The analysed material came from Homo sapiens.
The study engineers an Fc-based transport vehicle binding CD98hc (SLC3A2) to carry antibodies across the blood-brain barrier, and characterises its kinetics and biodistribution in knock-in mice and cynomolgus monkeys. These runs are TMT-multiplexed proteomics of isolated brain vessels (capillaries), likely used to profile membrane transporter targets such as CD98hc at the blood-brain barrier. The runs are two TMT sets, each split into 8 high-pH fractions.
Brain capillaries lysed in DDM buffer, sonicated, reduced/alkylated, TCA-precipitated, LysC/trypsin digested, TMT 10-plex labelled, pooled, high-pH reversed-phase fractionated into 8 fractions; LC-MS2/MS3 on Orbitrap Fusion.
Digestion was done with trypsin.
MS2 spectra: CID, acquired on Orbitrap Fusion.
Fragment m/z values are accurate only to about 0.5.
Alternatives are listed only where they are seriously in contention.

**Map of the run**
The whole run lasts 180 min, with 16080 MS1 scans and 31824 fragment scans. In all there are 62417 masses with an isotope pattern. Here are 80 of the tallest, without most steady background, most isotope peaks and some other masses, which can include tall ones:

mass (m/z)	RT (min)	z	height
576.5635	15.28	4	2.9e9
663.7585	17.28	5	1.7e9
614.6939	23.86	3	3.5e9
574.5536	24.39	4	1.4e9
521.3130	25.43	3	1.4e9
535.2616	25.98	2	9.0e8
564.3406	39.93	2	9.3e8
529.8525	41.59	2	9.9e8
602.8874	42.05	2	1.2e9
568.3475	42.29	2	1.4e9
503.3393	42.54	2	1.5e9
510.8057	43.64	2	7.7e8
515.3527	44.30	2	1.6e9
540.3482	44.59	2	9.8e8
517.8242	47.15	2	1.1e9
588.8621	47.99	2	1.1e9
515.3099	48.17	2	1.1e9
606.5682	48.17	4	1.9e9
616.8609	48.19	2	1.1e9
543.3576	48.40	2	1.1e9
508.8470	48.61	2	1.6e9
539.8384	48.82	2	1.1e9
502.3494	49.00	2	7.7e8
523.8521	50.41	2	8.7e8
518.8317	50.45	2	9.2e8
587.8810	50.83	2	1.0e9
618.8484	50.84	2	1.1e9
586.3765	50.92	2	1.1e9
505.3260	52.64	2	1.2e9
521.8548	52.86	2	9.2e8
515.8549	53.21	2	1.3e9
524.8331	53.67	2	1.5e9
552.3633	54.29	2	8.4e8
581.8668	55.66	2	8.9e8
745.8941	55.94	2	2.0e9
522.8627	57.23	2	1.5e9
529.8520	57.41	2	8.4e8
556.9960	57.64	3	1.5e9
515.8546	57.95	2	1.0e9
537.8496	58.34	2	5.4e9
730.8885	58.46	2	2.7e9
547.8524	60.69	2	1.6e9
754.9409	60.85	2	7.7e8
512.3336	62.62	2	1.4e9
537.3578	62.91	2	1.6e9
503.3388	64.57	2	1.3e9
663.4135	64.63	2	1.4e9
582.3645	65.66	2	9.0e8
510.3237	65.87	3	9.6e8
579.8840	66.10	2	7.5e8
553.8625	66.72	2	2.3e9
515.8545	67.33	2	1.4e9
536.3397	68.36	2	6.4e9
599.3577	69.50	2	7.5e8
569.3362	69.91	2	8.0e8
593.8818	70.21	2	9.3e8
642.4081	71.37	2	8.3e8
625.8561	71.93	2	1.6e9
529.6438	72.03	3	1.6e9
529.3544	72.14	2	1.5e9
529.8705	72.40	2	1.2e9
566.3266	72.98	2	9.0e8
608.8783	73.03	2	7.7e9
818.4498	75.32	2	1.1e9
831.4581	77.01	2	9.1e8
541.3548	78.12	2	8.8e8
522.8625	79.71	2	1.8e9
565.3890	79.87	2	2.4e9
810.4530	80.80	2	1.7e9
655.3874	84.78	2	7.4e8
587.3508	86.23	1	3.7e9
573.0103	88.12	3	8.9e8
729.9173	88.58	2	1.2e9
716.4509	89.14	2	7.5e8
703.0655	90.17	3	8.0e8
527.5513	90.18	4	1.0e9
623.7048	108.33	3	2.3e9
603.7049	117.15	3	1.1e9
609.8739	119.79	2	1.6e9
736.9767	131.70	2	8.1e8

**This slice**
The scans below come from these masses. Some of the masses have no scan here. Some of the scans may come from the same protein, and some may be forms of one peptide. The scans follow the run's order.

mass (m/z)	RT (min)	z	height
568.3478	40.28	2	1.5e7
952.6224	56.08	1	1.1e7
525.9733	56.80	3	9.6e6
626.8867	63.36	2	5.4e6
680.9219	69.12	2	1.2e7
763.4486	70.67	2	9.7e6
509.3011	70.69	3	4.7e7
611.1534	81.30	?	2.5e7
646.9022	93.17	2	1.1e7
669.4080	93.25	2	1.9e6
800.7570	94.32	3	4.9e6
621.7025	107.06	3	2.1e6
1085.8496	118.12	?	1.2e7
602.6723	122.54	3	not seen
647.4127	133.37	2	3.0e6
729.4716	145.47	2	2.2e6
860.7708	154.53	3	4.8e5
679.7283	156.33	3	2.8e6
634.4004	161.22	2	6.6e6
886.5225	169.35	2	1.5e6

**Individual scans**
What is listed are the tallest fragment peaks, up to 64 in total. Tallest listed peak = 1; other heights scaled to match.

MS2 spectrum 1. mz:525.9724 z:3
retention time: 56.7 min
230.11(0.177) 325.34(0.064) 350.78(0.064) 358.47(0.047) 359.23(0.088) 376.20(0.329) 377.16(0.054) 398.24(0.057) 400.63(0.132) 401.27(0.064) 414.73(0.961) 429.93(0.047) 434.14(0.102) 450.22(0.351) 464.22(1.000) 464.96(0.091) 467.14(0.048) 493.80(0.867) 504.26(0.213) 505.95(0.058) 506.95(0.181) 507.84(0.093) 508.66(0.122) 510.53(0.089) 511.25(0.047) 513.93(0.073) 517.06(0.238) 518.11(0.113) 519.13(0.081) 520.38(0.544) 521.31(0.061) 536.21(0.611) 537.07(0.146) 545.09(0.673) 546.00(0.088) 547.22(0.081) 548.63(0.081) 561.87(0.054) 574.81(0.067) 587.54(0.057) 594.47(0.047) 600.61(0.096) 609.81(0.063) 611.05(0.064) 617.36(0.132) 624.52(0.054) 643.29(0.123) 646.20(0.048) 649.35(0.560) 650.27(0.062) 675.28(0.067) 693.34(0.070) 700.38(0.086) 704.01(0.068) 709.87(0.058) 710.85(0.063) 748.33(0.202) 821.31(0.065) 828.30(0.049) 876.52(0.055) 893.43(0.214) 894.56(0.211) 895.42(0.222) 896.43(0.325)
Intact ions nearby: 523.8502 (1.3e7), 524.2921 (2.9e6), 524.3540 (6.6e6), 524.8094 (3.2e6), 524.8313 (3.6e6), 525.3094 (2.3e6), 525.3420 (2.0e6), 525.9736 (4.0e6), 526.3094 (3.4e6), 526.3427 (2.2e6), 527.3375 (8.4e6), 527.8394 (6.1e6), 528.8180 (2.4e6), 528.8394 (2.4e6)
Peak identities: y1 +K(+229.16) = 376.20, y2 +C(+57.02) = 536.21, y3 +L = 649.35, y4 +V = 748.33, y5 +Q = 876.52, y6^2+ +G = 467.14, y8^2+ +YH = 617.36, b3 +(+229.16)-LYH = 643.29, b4 +G = 700.38, b4^2+ = 350.78, b5 +Q = 828.30, b5^2+ = 414.73, b6^2+ +V = 464.22, b8^2+ +LC(+57.02) = 600.61, y1-17 = 359.23, y1 isotope = 377.16, y2 isotope = 537.07, y3 isotope = 650.27
First choice: (+229.16)-LYHGQVLC(+57.02)K(+229.16) [99%]
From: Trifunctional enzyme subunit alpha, mitochondrial (HADHA, P40939)

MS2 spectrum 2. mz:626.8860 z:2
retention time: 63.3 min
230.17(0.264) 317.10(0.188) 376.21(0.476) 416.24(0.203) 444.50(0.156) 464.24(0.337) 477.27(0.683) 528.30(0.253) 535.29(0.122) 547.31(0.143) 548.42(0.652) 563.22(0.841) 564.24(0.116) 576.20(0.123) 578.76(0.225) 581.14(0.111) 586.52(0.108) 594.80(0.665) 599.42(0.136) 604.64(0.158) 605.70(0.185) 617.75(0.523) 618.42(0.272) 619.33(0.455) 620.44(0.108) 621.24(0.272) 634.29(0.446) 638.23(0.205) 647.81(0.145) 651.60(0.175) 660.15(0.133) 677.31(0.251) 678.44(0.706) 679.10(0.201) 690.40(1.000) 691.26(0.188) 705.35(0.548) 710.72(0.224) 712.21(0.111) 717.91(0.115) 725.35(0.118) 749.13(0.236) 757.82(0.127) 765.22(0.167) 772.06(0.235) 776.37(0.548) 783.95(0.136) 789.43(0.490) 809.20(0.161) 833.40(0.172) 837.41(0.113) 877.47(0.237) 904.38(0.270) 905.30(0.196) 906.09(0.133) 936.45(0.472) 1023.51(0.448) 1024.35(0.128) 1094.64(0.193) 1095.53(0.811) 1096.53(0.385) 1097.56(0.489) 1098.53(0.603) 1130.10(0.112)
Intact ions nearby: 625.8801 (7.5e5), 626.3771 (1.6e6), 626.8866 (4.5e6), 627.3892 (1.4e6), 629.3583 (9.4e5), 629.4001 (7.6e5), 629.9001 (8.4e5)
Peak identities: y1 +K(+229.16) = 376.21, y2 +T = 477.27, y3 +A = 548.42, y4 +A = 619.33, y5 +A = 690.40, y6 +V = 789.43, y7 +F = 936.45, b1 +(+229.16)-S = 317.10, b2 +F = 464.24, b3 +V = 563.22, b4 +A = 634.29, b5 +A = 705.35, b6 +A = 776.37, b7 +T = 877.47, a3 = 535.29, a5 = 677.31, prec-18^2+ = 617.75, b3 isotope = 564.24, y4 isotope = 620.44, y5 isotope = 691.26
First choice: (+229.16)-SFVAAATK(+229.16) [99%]
From: Plectin (PLEC, Q15149)

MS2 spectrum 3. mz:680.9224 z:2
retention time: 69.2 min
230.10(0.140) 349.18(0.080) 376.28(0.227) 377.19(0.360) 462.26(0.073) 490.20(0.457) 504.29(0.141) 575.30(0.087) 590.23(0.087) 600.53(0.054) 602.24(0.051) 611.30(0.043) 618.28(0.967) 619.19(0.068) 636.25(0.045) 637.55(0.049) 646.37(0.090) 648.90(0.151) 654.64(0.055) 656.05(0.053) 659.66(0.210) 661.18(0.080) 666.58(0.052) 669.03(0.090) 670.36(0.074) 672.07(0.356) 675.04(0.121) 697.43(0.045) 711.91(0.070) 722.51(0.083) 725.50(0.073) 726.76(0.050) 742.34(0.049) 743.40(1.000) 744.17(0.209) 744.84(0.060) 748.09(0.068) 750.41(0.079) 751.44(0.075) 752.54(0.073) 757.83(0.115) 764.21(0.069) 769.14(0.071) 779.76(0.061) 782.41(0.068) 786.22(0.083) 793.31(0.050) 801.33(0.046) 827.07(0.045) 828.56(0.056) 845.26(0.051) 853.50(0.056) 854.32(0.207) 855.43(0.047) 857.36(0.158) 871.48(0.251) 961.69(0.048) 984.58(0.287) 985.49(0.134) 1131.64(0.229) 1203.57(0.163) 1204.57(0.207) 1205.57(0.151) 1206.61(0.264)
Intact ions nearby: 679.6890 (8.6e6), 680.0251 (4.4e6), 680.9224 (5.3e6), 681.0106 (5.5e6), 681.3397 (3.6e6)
Peak identities: y1 +K(+229.16) = 376.28, y2 +Q = 504.29, y3 +A = 575.30, y4 +A = 646.37, y5 +P = 743.40, y6 +Q = 871.48, y7 +I = 984.58, b1 +(+229.16)-F = 377.19, b2 +I = 490.20, b3 +Q = 618.28, b6 +PAA = 857.36, y5-18 = 725.50, y6-18 = 853.50, b4-18 = 697.43, a1 = 349.18, a2 = 462.26, a3 = 590.23, prec-18^2+ = 672.07, b3 isotope = 619.19
First choice: (+229.16)-FIQPAAQK(+229.16) [99%]
From: SWI/SNF-related matrix-associated actin-dependent regulator of chromatin subfamily A member 5 (SMARCA5, O60264)

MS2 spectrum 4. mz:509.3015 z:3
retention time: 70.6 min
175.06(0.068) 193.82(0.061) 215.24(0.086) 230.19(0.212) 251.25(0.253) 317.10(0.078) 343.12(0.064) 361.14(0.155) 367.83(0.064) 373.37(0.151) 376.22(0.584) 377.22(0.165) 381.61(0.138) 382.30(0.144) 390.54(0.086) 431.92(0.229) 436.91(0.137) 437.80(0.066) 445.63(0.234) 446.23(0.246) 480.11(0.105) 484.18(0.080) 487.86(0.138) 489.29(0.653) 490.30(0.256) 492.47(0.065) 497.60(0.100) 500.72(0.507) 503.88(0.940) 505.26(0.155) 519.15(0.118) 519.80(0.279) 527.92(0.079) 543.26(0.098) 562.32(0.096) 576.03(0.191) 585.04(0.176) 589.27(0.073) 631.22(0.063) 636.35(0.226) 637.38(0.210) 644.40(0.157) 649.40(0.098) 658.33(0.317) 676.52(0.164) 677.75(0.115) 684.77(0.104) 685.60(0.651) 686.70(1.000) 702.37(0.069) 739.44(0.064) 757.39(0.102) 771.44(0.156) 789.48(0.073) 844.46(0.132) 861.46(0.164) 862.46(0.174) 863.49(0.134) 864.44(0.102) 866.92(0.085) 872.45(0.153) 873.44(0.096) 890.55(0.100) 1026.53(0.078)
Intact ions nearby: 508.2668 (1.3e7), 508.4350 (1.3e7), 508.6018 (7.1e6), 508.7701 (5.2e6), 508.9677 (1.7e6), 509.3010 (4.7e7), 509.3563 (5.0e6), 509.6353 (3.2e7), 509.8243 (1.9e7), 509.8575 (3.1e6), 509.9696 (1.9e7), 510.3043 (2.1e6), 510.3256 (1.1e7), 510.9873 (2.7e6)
Peak identities: y1 +K(+229.16) = 376.22, y2 +I = 489.29, y3 +F = 636.35, b1^2+ +(+229.16)-R = 193.82, b2^2+ +D = 251.25, b4^2+ +FN = 381.61, b5 +Q = 890.55, b5^2+ = 446.23, b6^2+ +F = 519.15, b7^2+ +I = 576.03, b2-17 = 484.18, b3-17 = 631.22, b5-18 = 872.45, b5-18^2+ = 436.91, y1 isotope = 377.22, y2 isotope = 490.30, b5-18 isotope = 873.44
First choice: (+229.16)-RDFNQFIK(+229.16) [99%]
From: SWI/SNF-related matrix-associated actin-dependent regulator of chromatin subfamily A member 5 (SMARCA5, O60264) (or a close relative)

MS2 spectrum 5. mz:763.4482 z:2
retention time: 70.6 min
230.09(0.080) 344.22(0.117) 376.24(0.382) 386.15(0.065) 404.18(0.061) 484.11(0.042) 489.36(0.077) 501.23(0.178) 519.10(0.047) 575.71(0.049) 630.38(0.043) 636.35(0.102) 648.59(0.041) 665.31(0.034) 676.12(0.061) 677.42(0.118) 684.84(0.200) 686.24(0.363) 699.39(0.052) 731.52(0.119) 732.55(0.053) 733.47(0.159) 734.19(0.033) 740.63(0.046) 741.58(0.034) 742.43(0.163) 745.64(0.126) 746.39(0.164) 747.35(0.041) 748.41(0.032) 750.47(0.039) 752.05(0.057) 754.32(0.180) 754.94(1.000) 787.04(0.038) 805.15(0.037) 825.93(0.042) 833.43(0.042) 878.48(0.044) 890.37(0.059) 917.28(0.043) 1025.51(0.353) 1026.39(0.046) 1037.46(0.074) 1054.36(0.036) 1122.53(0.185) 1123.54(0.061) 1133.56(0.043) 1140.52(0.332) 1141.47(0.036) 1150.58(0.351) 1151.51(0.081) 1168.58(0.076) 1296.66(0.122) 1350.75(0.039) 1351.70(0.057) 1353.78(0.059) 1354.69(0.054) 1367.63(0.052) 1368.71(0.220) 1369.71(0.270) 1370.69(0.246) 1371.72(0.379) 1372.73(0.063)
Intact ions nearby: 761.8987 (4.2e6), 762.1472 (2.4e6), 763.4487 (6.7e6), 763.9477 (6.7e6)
Same neutral mass as scan 4, in a different charge state and at about the same time. Recurring here: that scan's b5, y1, y2 and y3.
Peak identities: y1 +K(+229.16) = 376.24, y2 +I = 489.36, y3 +F = 636.35, y5 +NQ = 878.48, y6 +F = 1025.51, y7 +D = 1140.52, b1 +(+229.16)-R = 386.15, b2 +D = 501.23, b5 +FNQ = 890.37, b6 +F = 1037.46, b7 +I = 1150.58, y4-18 = 746.39, b2-17 = 484.11, b3-18 = 630.38, b7-17 = 1133.56, y7-18 or a7 = 1122.53, prec-18^2+ = 754.32, y6 isotope = 1026.39, y7 isotope = 1141.47, b7 isotope = 1151.51
First choice: (+229.16)-RDFNQFIK(+229.16) [98%]
From: SWI/SNF-related matrix-associated actin-dependent regulator of chromatin subfamily A member 5 (SMARCA5, O60264) (or a close relative)

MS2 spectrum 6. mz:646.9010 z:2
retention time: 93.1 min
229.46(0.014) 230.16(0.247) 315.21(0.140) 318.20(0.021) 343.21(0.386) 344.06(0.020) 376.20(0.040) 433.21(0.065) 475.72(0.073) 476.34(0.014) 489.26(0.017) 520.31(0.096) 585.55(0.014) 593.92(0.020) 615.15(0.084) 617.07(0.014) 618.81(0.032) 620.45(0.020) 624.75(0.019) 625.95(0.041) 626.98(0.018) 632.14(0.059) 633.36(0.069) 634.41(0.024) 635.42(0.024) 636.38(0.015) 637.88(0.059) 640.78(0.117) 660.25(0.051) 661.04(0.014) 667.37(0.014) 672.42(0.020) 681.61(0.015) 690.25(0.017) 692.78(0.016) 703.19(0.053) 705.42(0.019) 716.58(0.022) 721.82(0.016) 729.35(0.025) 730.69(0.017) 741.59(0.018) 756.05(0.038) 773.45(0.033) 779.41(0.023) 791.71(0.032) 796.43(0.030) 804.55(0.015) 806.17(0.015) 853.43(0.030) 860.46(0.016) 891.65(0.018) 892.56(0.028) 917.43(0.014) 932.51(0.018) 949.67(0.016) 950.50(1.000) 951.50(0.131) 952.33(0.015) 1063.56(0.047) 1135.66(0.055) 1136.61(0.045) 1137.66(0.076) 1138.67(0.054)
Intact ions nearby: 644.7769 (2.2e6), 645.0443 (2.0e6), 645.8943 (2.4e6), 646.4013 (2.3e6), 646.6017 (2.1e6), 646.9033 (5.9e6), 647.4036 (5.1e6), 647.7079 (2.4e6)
Peak identities: y1 +K(+229.16) = 376.20, y2 +G = 433.21, y3 +S = 520.31, y4 +L = 633.36, y5 +Y = 796.43, y6 +G = 853.43, y7 +P = 950.50, y7^2+ = 475.72, b1 +(+229.16)-L = 343.21, b4 +PGY = 660.25, b5 +L = 773.45, b6 +S = 860.46, y5-17 = 779.41, a1 = 315.21, prec-18^2+ = 637.88, y4 isotope = 634.41, y7 isotope = 951.50
First choice: (+229.16)-LPGYLSGK(+229.16) [99%]
From: Dystonin (DST, Q03001)

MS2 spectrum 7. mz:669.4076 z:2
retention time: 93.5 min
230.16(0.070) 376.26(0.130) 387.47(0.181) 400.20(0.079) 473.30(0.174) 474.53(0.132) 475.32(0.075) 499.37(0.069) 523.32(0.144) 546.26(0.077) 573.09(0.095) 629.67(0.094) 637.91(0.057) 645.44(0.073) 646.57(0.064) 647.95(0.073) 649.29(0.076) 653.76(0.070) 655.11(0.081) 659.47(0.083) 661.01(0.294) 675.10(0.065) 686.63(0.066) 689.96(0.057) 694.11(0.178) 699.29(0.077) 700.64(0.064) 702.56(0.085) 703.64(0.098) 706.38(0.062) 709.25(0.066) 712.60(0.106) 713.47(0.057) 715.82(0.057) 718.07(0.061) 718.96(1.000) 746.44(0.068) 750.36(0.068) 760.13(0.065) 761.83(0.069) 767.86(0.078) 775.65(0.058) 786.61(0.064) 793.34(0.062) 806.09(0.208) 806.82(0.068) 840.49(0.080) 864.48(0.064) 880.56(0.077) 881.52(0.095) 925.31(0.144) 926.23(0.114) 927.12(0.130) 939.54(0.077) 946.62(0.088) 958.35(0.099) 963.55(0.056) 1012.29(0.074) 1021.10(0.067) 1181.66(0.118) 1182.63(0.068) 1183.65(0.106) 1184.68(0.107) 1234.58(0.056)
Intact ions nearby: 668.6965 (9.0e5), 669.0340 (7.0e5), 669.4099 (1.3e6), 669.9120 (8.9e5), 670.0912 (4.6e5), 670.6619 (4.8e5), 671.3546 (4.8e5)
Peak identities: nothing assigned
First choice: not identified

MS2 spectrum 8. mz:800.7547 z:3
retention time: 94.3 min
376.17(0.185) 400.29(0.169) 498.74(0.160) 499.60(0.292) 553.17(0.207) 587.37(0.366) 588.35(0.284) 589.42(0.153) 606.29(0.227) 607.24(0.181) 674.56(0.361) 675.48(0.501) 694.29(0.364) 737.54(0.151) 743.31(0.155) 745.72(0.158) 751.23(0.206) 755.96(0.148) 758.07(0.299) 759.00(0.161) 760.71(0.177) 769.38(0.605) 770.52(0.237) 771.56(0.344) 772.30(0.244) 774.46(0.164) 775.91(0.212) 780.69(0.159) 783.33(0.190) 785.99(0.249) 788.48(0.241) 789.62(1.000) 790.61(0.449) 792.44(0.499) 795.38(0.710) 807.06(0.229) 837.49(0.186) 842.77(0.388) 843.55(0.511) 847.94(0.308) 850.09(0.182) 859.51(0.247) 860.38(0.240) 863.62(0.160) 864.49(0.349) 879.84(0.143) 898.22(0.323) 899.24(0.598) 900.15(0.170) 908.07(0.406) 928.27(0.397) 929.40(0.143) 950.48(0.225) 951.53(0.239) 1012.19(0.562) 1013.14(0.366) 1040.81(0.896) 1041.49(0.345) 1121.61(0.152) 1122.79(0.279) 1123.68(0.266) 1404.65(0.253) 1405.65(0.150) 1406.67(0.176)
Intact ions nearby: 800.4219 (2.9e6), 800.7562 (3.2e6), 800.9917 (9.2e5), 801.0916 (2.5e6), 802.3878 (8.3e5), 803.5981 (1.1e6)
Peak identities: y1 +K(+229.16) = 376.17, y3 +PN = 587.37, y4 +S = 674.56, y5 +N = 788.48, y6 +A = 859.51, y7^2+ +H = 498.74, y12^2+ = 769.38, y14^2+ +PC(+57.02) = 898.22, b3 +(+229.16)-QFT = 606.29, b10 = 1404.65, b11^2+ +H = 771.56, b12^2+ +A = 807.06, b10 isotope = 1405.65
First choice: (+229.16)-QFTPC(+57.02)Q(+0.98)LLADHANSPNK(+229.16) [65%]; (+229.16)-Q(+0.98)FTPC(+57.02)QLLADHANSPNK(+229.16) [15%]; (+229.16)-QFTPC(+57.02)QLLADHANSPNK(+229.16) at M+1 [5%]; something else [15%]
From: Trifunctional enzyme subunit alpha, mitochondrial (HADHA, P40939)

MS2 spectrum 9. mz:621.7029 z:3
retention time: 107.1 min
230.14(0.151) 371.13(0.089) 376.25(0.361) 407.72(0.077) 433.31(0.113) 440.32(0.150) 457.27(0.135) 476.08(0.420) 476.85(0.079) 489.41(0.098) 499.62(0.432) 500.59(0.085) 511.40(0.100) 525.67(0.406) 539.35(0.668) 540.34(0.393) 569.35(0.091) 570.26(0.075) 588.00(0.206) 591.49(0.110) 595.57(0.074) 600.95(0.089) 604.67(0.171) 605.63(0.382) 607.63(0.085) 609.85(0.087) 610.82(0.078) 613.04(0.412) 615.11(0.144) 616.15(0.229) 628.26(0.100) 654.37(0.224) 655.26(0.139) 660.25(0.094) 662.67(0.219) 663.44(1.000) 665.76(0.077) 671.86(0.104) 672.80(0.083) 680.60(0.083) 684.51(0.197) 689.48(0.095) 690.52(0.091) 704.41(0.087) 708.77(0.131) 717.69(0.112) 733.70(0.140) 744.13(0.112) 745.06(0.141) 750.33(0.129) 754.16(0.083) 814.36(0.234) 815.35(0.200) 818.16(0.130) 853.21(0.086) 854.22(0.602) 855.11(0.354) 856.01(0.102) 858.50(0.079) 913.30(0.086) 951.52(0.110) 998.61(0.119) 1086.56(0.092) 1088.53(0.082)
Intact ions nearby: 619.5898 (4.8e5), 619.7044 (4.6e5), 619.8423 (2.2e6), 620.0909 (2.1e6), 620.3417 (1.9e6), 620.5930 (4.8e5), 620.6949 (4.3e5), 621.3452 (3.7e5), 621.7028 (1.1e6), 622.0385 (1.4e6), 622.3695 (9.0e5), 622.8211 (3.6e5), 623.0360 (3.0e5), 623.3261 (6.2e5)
Peak identities: y1 +K(+229.16) = 376.25, y2 +Y = 539.35, y4 +C(+57.02)D = 814.36, y4^2+ = 407.72, y5 +V = 913.30, y5^2+ = 457.27, b6^2+ = 440.32, b7^2+ +A = 476.08, b8^2+ +V = 525.67, b9^2+ +C(+57.02) = 605.63, y3 or y9^2+ = 654.37
First choice: (+229.16)-GRLPLLAVC(+57.02)DYK(+229.16) [99%]
From: Plectin (PLEC, Q15149)

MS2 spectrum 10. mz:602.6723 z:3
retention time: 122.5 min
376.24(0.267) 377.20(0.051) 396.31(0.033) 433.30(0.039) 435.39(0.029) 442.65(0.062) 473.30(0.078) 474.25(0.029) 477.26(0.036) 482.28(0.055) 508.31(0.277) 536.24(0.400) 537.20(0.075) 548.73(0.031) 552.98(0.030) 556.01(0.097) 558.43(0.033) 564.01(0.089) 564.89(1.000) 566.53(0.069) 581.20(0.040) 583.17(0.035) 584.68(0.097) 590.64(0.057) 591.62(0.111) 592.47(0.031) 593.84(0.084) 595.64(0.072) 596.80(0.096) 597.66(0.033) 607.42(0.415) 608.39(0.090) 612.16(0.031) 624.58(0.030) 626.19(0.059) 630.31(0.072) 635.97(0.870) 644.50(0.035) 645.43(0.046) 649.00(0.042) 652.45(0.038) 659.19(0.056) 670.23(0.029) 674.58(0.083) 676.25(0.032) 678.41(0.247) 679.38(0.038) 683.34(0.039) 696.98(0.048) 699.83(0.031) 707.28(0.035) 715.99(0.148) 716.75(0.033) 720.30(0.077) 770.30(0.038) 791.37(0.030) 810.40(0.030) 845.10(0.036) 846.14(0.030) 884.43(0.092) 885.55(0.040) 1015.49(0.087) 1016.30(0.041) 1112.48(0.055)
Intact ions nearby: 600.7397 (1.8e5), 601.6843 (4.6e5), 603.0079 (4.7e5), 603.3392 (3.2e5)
Peak identities: y1 +K(+229.16) = 376.24, y2 +C(+57.02) = 536.24, y3 +A = 607.42, y4 +A = 678.41, y5 +L = 791.37, y11^2+ = 696.98, b7 = 884.43, b8 +M = 1015.49, b8^2+ = 508.31, b9^2+ +L = 564.89, b11^2+ +AA = 635.97, b12^2+ +C(+57.02) = 715.99, b9-18^2+ = 556.01, prec-18^3+ = 596.80, y1 isotope = 377.20, y2 isotope = 537.20, y3 isotope = 608.39, y4 isotope = 679.38, b7 isotope = 885.55, b8 isotope = 1016.30
First choice: (+229.16)-IAGADINMLAAC(+57.02)K(+229.16) [99%]
From: Trifunctional enzyme subunit alpha, mitochondrial (HADHA, P40939)

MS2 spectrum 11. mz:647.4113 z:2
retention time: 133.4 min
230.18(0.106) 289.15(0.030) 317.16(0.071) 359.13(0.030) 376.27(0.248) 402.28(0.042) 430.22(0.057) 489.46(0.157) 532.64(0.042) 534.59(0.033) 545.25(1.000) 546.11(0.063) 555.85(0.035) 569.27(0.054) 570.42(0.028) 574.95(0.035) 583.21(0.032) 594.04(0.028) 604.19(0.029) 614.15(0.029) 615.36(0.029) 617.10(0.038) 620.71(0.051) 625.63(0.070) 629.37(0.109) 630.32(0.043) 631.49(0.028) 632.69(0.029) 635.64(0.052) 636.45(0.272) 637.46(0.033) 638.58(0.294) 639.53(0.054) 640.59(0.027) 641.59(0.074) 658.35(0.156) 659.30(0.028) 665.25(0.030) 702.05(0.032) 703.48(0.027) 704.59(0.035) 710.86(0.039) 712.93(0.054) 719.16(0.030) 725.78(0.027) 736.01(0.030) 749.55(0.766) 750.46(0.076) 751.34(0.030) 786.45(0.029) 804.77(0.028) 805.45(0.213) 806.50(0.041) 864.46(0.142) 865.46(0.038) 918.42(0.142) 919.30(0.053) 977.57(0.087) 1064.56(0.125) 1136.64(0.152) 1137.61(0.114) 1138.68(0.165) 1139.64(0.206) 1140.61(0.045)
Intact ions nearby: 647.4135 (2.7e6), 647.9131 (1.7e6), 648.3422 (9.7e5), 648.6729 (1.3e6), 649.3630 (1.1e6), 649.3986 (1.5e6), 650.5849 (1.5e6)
Peak identities: y1 +K(+229.16) = 376.27, y3 +FI = 636.45, y4 +I = 749.55, y5 +D = 864.46, y6 +L = 977.57, b1 +(+229.16)-S = 317.16, b2 +L = 430.22, b3 +D = 545.25, b4 +I = 658.35, b5 +F = 805.45, b6 +I = 918.42, y1-17 = 359.13, a1 = 289.15, a2 = 402.28, y2 or y6^2+ = 489.46, prec-18^2+ = 638.58, b3 isotope = 546.11, y3 isotope = 637.46, b4 isotope = 659.30, y4 isotope = 750.46, b5 isotope = 806.50, y5 isotope = 865.46, b6 isotope = 919.30
First choice: (+229.16)-SLDIFIK(+229.16) [99%]
From: HEAT repeat-containing protein 1 (HEATR1, Q9H583)

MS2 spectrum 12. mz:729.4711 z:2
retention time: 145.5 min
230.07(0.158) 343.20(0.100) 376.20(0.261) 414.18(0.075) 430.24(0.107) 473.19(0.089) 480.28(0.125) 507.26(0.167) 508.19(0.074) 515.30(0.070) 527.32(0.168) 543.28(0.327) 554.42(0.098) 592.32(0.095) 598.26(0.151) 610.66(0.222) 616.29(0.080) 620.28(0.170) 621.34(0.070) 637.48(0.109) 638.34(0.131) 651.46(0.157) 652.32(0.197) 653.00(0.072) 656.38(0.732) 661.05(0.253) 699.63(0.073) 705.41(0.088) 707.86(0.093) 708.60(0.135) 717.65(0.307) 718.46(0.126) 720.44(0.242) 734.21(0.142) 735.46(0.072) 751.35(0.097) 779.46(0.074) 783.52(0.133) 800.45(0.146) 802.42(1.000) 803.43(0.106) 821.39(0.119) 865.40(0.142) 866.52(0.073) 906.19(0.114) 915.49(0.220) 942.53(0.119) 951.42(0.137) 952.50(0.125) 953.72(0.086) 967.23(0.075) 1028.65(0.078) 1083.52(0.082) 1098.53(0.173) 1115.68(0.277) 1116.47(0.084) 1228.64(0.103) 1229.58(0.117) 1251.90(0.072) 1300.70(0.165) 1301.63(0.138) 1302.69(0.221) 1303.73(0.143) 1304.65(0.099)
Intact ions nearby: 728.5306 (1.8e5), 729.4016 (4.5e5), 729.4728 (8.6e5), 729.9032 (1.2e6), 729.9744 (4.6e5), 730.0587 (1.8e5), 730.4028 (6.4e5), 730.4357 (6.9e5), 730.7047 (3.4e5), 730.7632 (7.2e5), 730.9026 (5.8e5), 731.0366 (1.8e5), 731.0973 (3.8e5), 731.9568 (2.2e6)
Peak identities: y1 +K(+229.16) = 376.20, y3 +SE = 592.32, y4 +L = 705.41, y5 +P = 802.42, y6 +L = 915.49, y7 +L = 1028.65, y8 +S = 1115.68, b1 +(+229.16)-L = 343.20, b2 +S = 430.24, b3 +L = 543.28, b4 +L = 656.38, b6 +PL = 866.52, b4-18 = 638.34, b5-18 = 735.46, a3 = 515.30, prec-18^2+ = 720.44, y5 isotope = 803.43
First choice: (+229.16)-LSLLPLSEK(+229.16) [99%]
From: Plectin (PLEC, Q15149)

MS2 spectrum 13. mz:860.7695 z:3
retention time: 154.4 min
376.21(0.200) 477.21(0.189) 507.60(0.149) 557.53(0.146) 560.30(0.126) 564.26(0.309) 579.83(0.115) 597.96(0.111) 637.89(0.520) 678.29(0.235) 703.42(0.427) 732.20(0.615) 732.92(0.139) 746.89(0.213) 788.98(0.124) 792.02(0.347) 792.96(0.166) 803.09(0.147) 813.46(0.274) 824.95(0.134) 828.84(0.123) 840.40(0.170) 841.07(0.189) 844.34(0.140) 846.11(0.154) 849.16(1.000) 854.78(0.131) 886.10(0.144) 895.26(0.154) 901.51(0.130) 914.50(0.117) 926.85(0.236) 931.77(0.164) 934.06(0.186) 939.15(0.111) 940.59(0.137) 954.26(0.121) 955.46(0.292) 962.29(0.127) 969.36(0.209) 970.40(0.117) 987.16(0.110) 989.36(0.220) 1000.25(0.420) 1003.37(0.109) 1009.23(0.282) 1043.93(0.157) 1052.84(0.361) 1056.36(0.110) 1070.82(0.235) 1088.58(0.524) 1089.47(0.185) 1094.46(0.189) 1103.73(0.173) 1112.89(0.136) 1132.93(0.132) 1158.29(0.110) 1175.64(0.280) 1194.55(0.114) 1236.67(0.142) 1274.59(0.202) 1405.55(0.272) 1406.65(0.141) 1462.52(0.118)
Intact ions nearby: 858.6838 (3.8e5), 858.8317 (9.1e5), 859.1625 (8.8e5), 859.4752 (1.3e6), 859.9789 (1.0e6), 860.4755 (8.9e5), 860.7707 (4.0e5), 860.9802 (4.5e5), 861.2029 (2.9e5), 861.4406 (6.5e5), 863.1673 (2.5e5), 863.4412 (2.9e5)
Peak identities: y1 +K(+229.16) = 376.21, y2 +T = 477.21, y3 +S = 564.26, y4 +N = 678.29, y6 +YN = 955.46, y8 +GY = 1175.64, y10^2+ +WM = 746.89, b8 = 989.36, b9 +V = 1088.58, b10 +W = 1274.59, b10^2+ = 637.89, b11 +M = 1405.55, b11^2+ = 703.42, b12^2+ +G = 732.20, b13^2+ +Y = 813.46, b16^2+ +YNN = 1009.23, b17^2+ +S = 1052.84, prec-18^3+ = 854.78, b9 isotope = 1089.47, b11 isotope = 1406.65
First choice: (+229.16)-LGAGQFGEVWMGYYNNSTK(+229.16) [99%]
From: Tyrosine-protein kinase Lyn (LYN, P07948)

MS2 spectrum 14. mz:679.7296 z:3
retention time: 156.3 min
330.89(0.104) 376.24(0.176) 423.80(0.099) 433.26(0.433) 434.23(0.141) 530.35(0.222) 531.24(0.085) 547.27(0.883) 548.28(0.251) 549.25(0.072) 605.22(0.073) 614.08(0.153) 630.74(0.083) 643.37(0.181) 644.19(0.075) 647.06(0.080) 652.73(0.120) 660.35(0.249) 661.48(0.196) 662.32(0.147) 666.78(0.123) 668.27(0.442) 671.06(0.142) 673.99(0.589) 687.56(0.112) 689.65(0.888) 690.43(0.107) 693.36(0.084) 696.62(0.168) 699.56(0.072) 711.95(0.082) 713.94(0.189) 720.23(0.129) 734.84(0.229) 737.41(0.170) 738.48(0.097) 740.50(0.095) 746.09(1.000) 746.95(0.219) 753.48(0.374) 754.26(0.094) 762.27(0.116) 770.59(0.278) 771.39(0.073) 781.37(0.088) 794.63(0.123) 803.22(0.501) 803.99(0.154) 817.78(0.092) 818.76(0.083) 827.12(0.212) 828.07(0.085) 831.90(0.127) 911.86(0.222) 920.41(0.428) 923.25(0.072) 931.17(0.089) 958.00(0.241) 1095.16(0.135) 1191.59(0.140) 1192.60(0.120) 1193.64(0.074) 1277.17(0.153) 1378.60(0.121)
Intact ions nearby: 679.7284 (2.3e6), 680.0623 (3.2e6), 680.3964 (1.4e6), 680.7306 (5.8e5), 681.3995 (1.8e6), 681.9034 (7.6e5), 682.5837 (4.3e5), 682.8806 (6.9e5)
Peak identities: y1 +K(+229.16) = 376.24, y2 +G = 433.26, y3 +N = 547.27, y4 +L = 660.35, y4^2+ = 330.89, y5^2+ +W = 423.80, y10^2+ = 720.23, y11^2+ +T = 770.59, y12^2+ +L = 827.12, y14^2+ +SV = 920.41, b11 = 1191.59, b12^2+ +W = 689.65, b13^2+ +L = 746.09, b14^2+ +N = 803.22, b15^2+ +G = 831.90, y4-17 = 643.37, prec-18^3+ = 673.99, y2 isotope = 434.23, y3 isotope = 548.28, y4-17 isotope = 644.19, b11 isotope = 1192.60
First choice: VVSVLTVLHQDWLNGK(+229.16) [99%]
From: Immunoglobulin gamma-1 heavy chain (P0DOX5) (or a close relative)

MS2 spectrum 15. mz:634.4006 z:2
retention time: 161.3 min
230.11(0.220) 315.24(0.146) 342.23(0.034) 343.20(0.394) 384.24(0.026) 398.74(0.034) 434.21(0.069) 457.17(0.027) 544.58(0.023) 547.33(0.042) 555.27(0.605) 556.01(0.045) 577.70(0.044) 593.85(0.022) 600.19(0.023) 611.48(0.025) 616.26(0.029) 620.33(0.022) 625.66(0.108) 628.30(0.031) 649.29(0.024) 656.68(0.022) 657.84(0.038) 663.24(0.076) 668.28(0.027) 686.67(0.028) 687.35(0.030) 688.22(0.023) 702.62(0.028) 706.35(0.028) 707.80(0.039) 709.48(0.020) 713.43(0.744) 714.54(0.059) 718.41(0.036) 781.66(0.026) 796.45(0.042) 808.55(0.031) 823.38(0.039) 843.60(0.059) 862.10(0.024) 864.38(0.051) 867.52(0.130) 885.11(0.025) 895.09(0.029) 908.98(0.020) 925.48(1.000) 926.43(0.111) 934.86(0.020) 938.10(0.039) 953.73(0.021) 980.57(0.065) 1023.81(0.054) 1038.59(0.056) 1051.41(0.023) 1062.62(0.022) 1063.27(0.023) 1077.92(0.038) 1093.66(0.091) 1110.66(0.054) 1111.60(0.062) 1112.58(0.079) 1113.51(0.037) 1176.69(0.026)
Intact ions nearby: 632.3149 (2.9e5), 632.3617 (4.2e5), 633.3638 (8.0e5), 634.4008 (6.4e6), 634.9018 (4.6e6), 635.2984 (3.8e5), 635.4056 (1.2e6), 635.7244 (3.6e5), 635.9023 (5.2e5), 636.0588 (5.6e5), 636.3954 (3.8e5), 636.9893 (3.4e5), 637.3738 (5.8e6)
Peak identities: y6 = 713.43, y8 +PD = 925.48, b1 +(+229.16)-L = 343.20, b3 +PD = 555.27, b5 +LQ = 796.45, b6 +A = 867.52, b7 +I = 980.57, b8 +L = 1093.66, y3-17 = 384.24, a1 = 315.24, prec-18^2+ = 625.66, y6 isotope = 714.54, y8 isotope = 926.43
First choice: (+229.16)-LPDLQAILR [99%]
From: NCK-interacting protein with SH3 domain (NCKIPSD, Q9NZQ3)

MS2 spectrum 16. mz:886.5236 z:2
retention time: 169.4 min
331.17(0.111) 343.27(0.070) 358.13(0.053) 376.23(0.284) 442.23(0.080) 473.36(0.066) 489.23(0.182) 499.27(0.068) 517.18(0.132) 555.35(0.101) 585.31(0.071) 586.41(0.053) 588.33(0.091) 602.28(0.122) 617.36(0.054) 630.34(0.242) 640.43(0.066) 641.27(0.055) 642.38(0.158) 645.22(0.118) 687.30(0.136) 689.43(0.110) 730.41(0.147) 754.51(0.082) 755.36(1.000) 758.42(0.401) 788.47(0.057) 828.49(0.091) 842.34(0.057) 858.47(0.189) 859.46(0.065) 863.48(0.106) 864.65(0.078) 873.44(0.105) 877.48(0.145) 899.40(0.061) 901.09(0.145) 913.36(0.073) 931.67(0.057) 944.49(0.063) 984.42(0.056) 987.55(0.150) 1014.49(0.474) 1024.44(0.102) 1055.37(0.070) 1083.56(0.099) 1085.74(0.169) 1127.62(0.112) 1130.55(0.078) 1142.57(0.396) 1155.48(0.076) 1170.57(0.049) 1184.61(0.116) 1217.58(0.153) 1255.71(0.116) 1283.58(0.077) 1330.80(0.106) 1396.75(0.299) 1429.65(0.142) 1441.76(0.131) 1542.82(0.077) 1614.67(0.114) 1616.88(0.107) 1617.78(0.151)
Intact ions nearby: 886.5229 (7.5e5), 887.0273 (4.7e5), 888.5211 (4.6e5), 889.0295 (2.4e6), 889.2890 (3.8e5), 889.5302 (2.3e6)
Peak identities: y1 +K(+229.16) = 376.23, y3 +PD = 588.33, y4 +G = 645.22, y5 +L = 758.42, y6 +D = 873.44, y7 +A = 944.49, y8 +W = 1130.55, y9 +S = 1217.58, y10 +L = 1330.80, y11 +V = 1429.65, b1 +(+229.16)-L = 343.27, b2 +V = 442.23, b3 +L = 555.35, b4 +S = 642.38, b5 +W = 828.49, b6 +A = 899.40, b7 +D = 1014.49, b8 +L = 1127.62, b9 +G = 1184.61, b11 +PD = 1396.75, y1-18 = 358.13, prec-18^2+ = 877.48
First choice: (+229.16)-LVLSWADLGPDK(+229.16) [99%]
From: PX domain-containing protein kinase-like protein (PXK, Q7Z7A4)

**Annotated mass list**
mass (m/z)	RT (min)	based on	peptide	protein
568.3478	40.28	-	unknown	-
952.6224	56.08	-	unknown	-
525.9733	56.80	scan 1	(+229.16)-LYHGQVLC(+57.02)K(+229.16)	HADHA
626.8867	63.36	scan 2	(+229.16)-SFVAAATK(+229.16)	PLEC
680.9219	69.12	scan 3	(+229.16)-FIQPAAQK(+229.16)	SMARCA5
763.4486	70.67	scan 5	(+229.16)-RDFNQFIK(+229.16)	SMARCA5 (or a close relative)
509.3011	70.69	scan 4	(+229.16)-RDFNQFIK(+229.16)	SMARCA5 (or a close relative)
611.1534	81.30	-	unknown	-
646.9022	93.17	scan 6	(+229.16)-LPGYLSGK(+229.16)	DST
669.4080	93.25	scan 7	unknown	-
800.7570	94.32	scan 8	(+229.16)-QFTPC(+57.02)Q(+0.98)LLADHANSPNK(+229.16) (modification uncertain)	HADHA
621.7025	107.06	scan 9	(+229.16)-GRLPLLAVC(+57.02)DYK(+229.16)	PLEC
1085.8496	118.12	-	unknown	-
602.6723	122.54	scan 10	(+229.16)-IAGADINMLAAC(+57.02)K(+229.16)	HADHA
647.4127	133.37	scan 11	(+229.16)-SLDIFIK(+229.16)	HEATR1
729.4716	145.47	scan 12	(+229.16)-LSLLPLSEK(+229.16)	PLEC
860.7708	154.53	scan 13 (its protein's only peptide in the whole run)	(+229.16)-LGAGQFGEVWMGYYNNSTK(+229.16)	LYN (rests on one peptide)
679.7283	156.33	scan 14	VVSVLTVLHQDWLNGK(+229.16)	Immunoglobulin gamma-1 heavy chain (P0DOX5) (or a close relative)
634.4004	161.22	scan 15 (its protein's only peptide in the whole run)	(+229.16)-LPDLQAILR	NCKIPSD (rests on one peptide)
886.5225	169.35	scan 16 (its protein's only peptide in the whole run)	(+229.16)-LVLSWADLGPDK(+229.16)	PXK (rests on one peptide)

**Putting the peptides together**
- Scans 1, 8 and 10: 3 peptides of Trifunctional enzyme subunit alpha, mitochondrial (HADHA, P40939). These scans cover residues 99-111, 342-350 and 743-759 of its 763 residues.
- Scans 2, 9 and 12: 3 peptides of Plectin (PLEC, Q15149). These scans cover residues 757-764, 942-953 and 3344-3352 of its 4684 residues.
- Scans 3, 4 and 5: 2 peptides of SWI/SNF-related matrix-associated actin-dependent regulator of chromatin subfamily A member 5 (SMARCA5, O60264). These scans cover residues 105-112 and 848-855 of its 1052 residues. 1 of the peptides could also come from a close relative.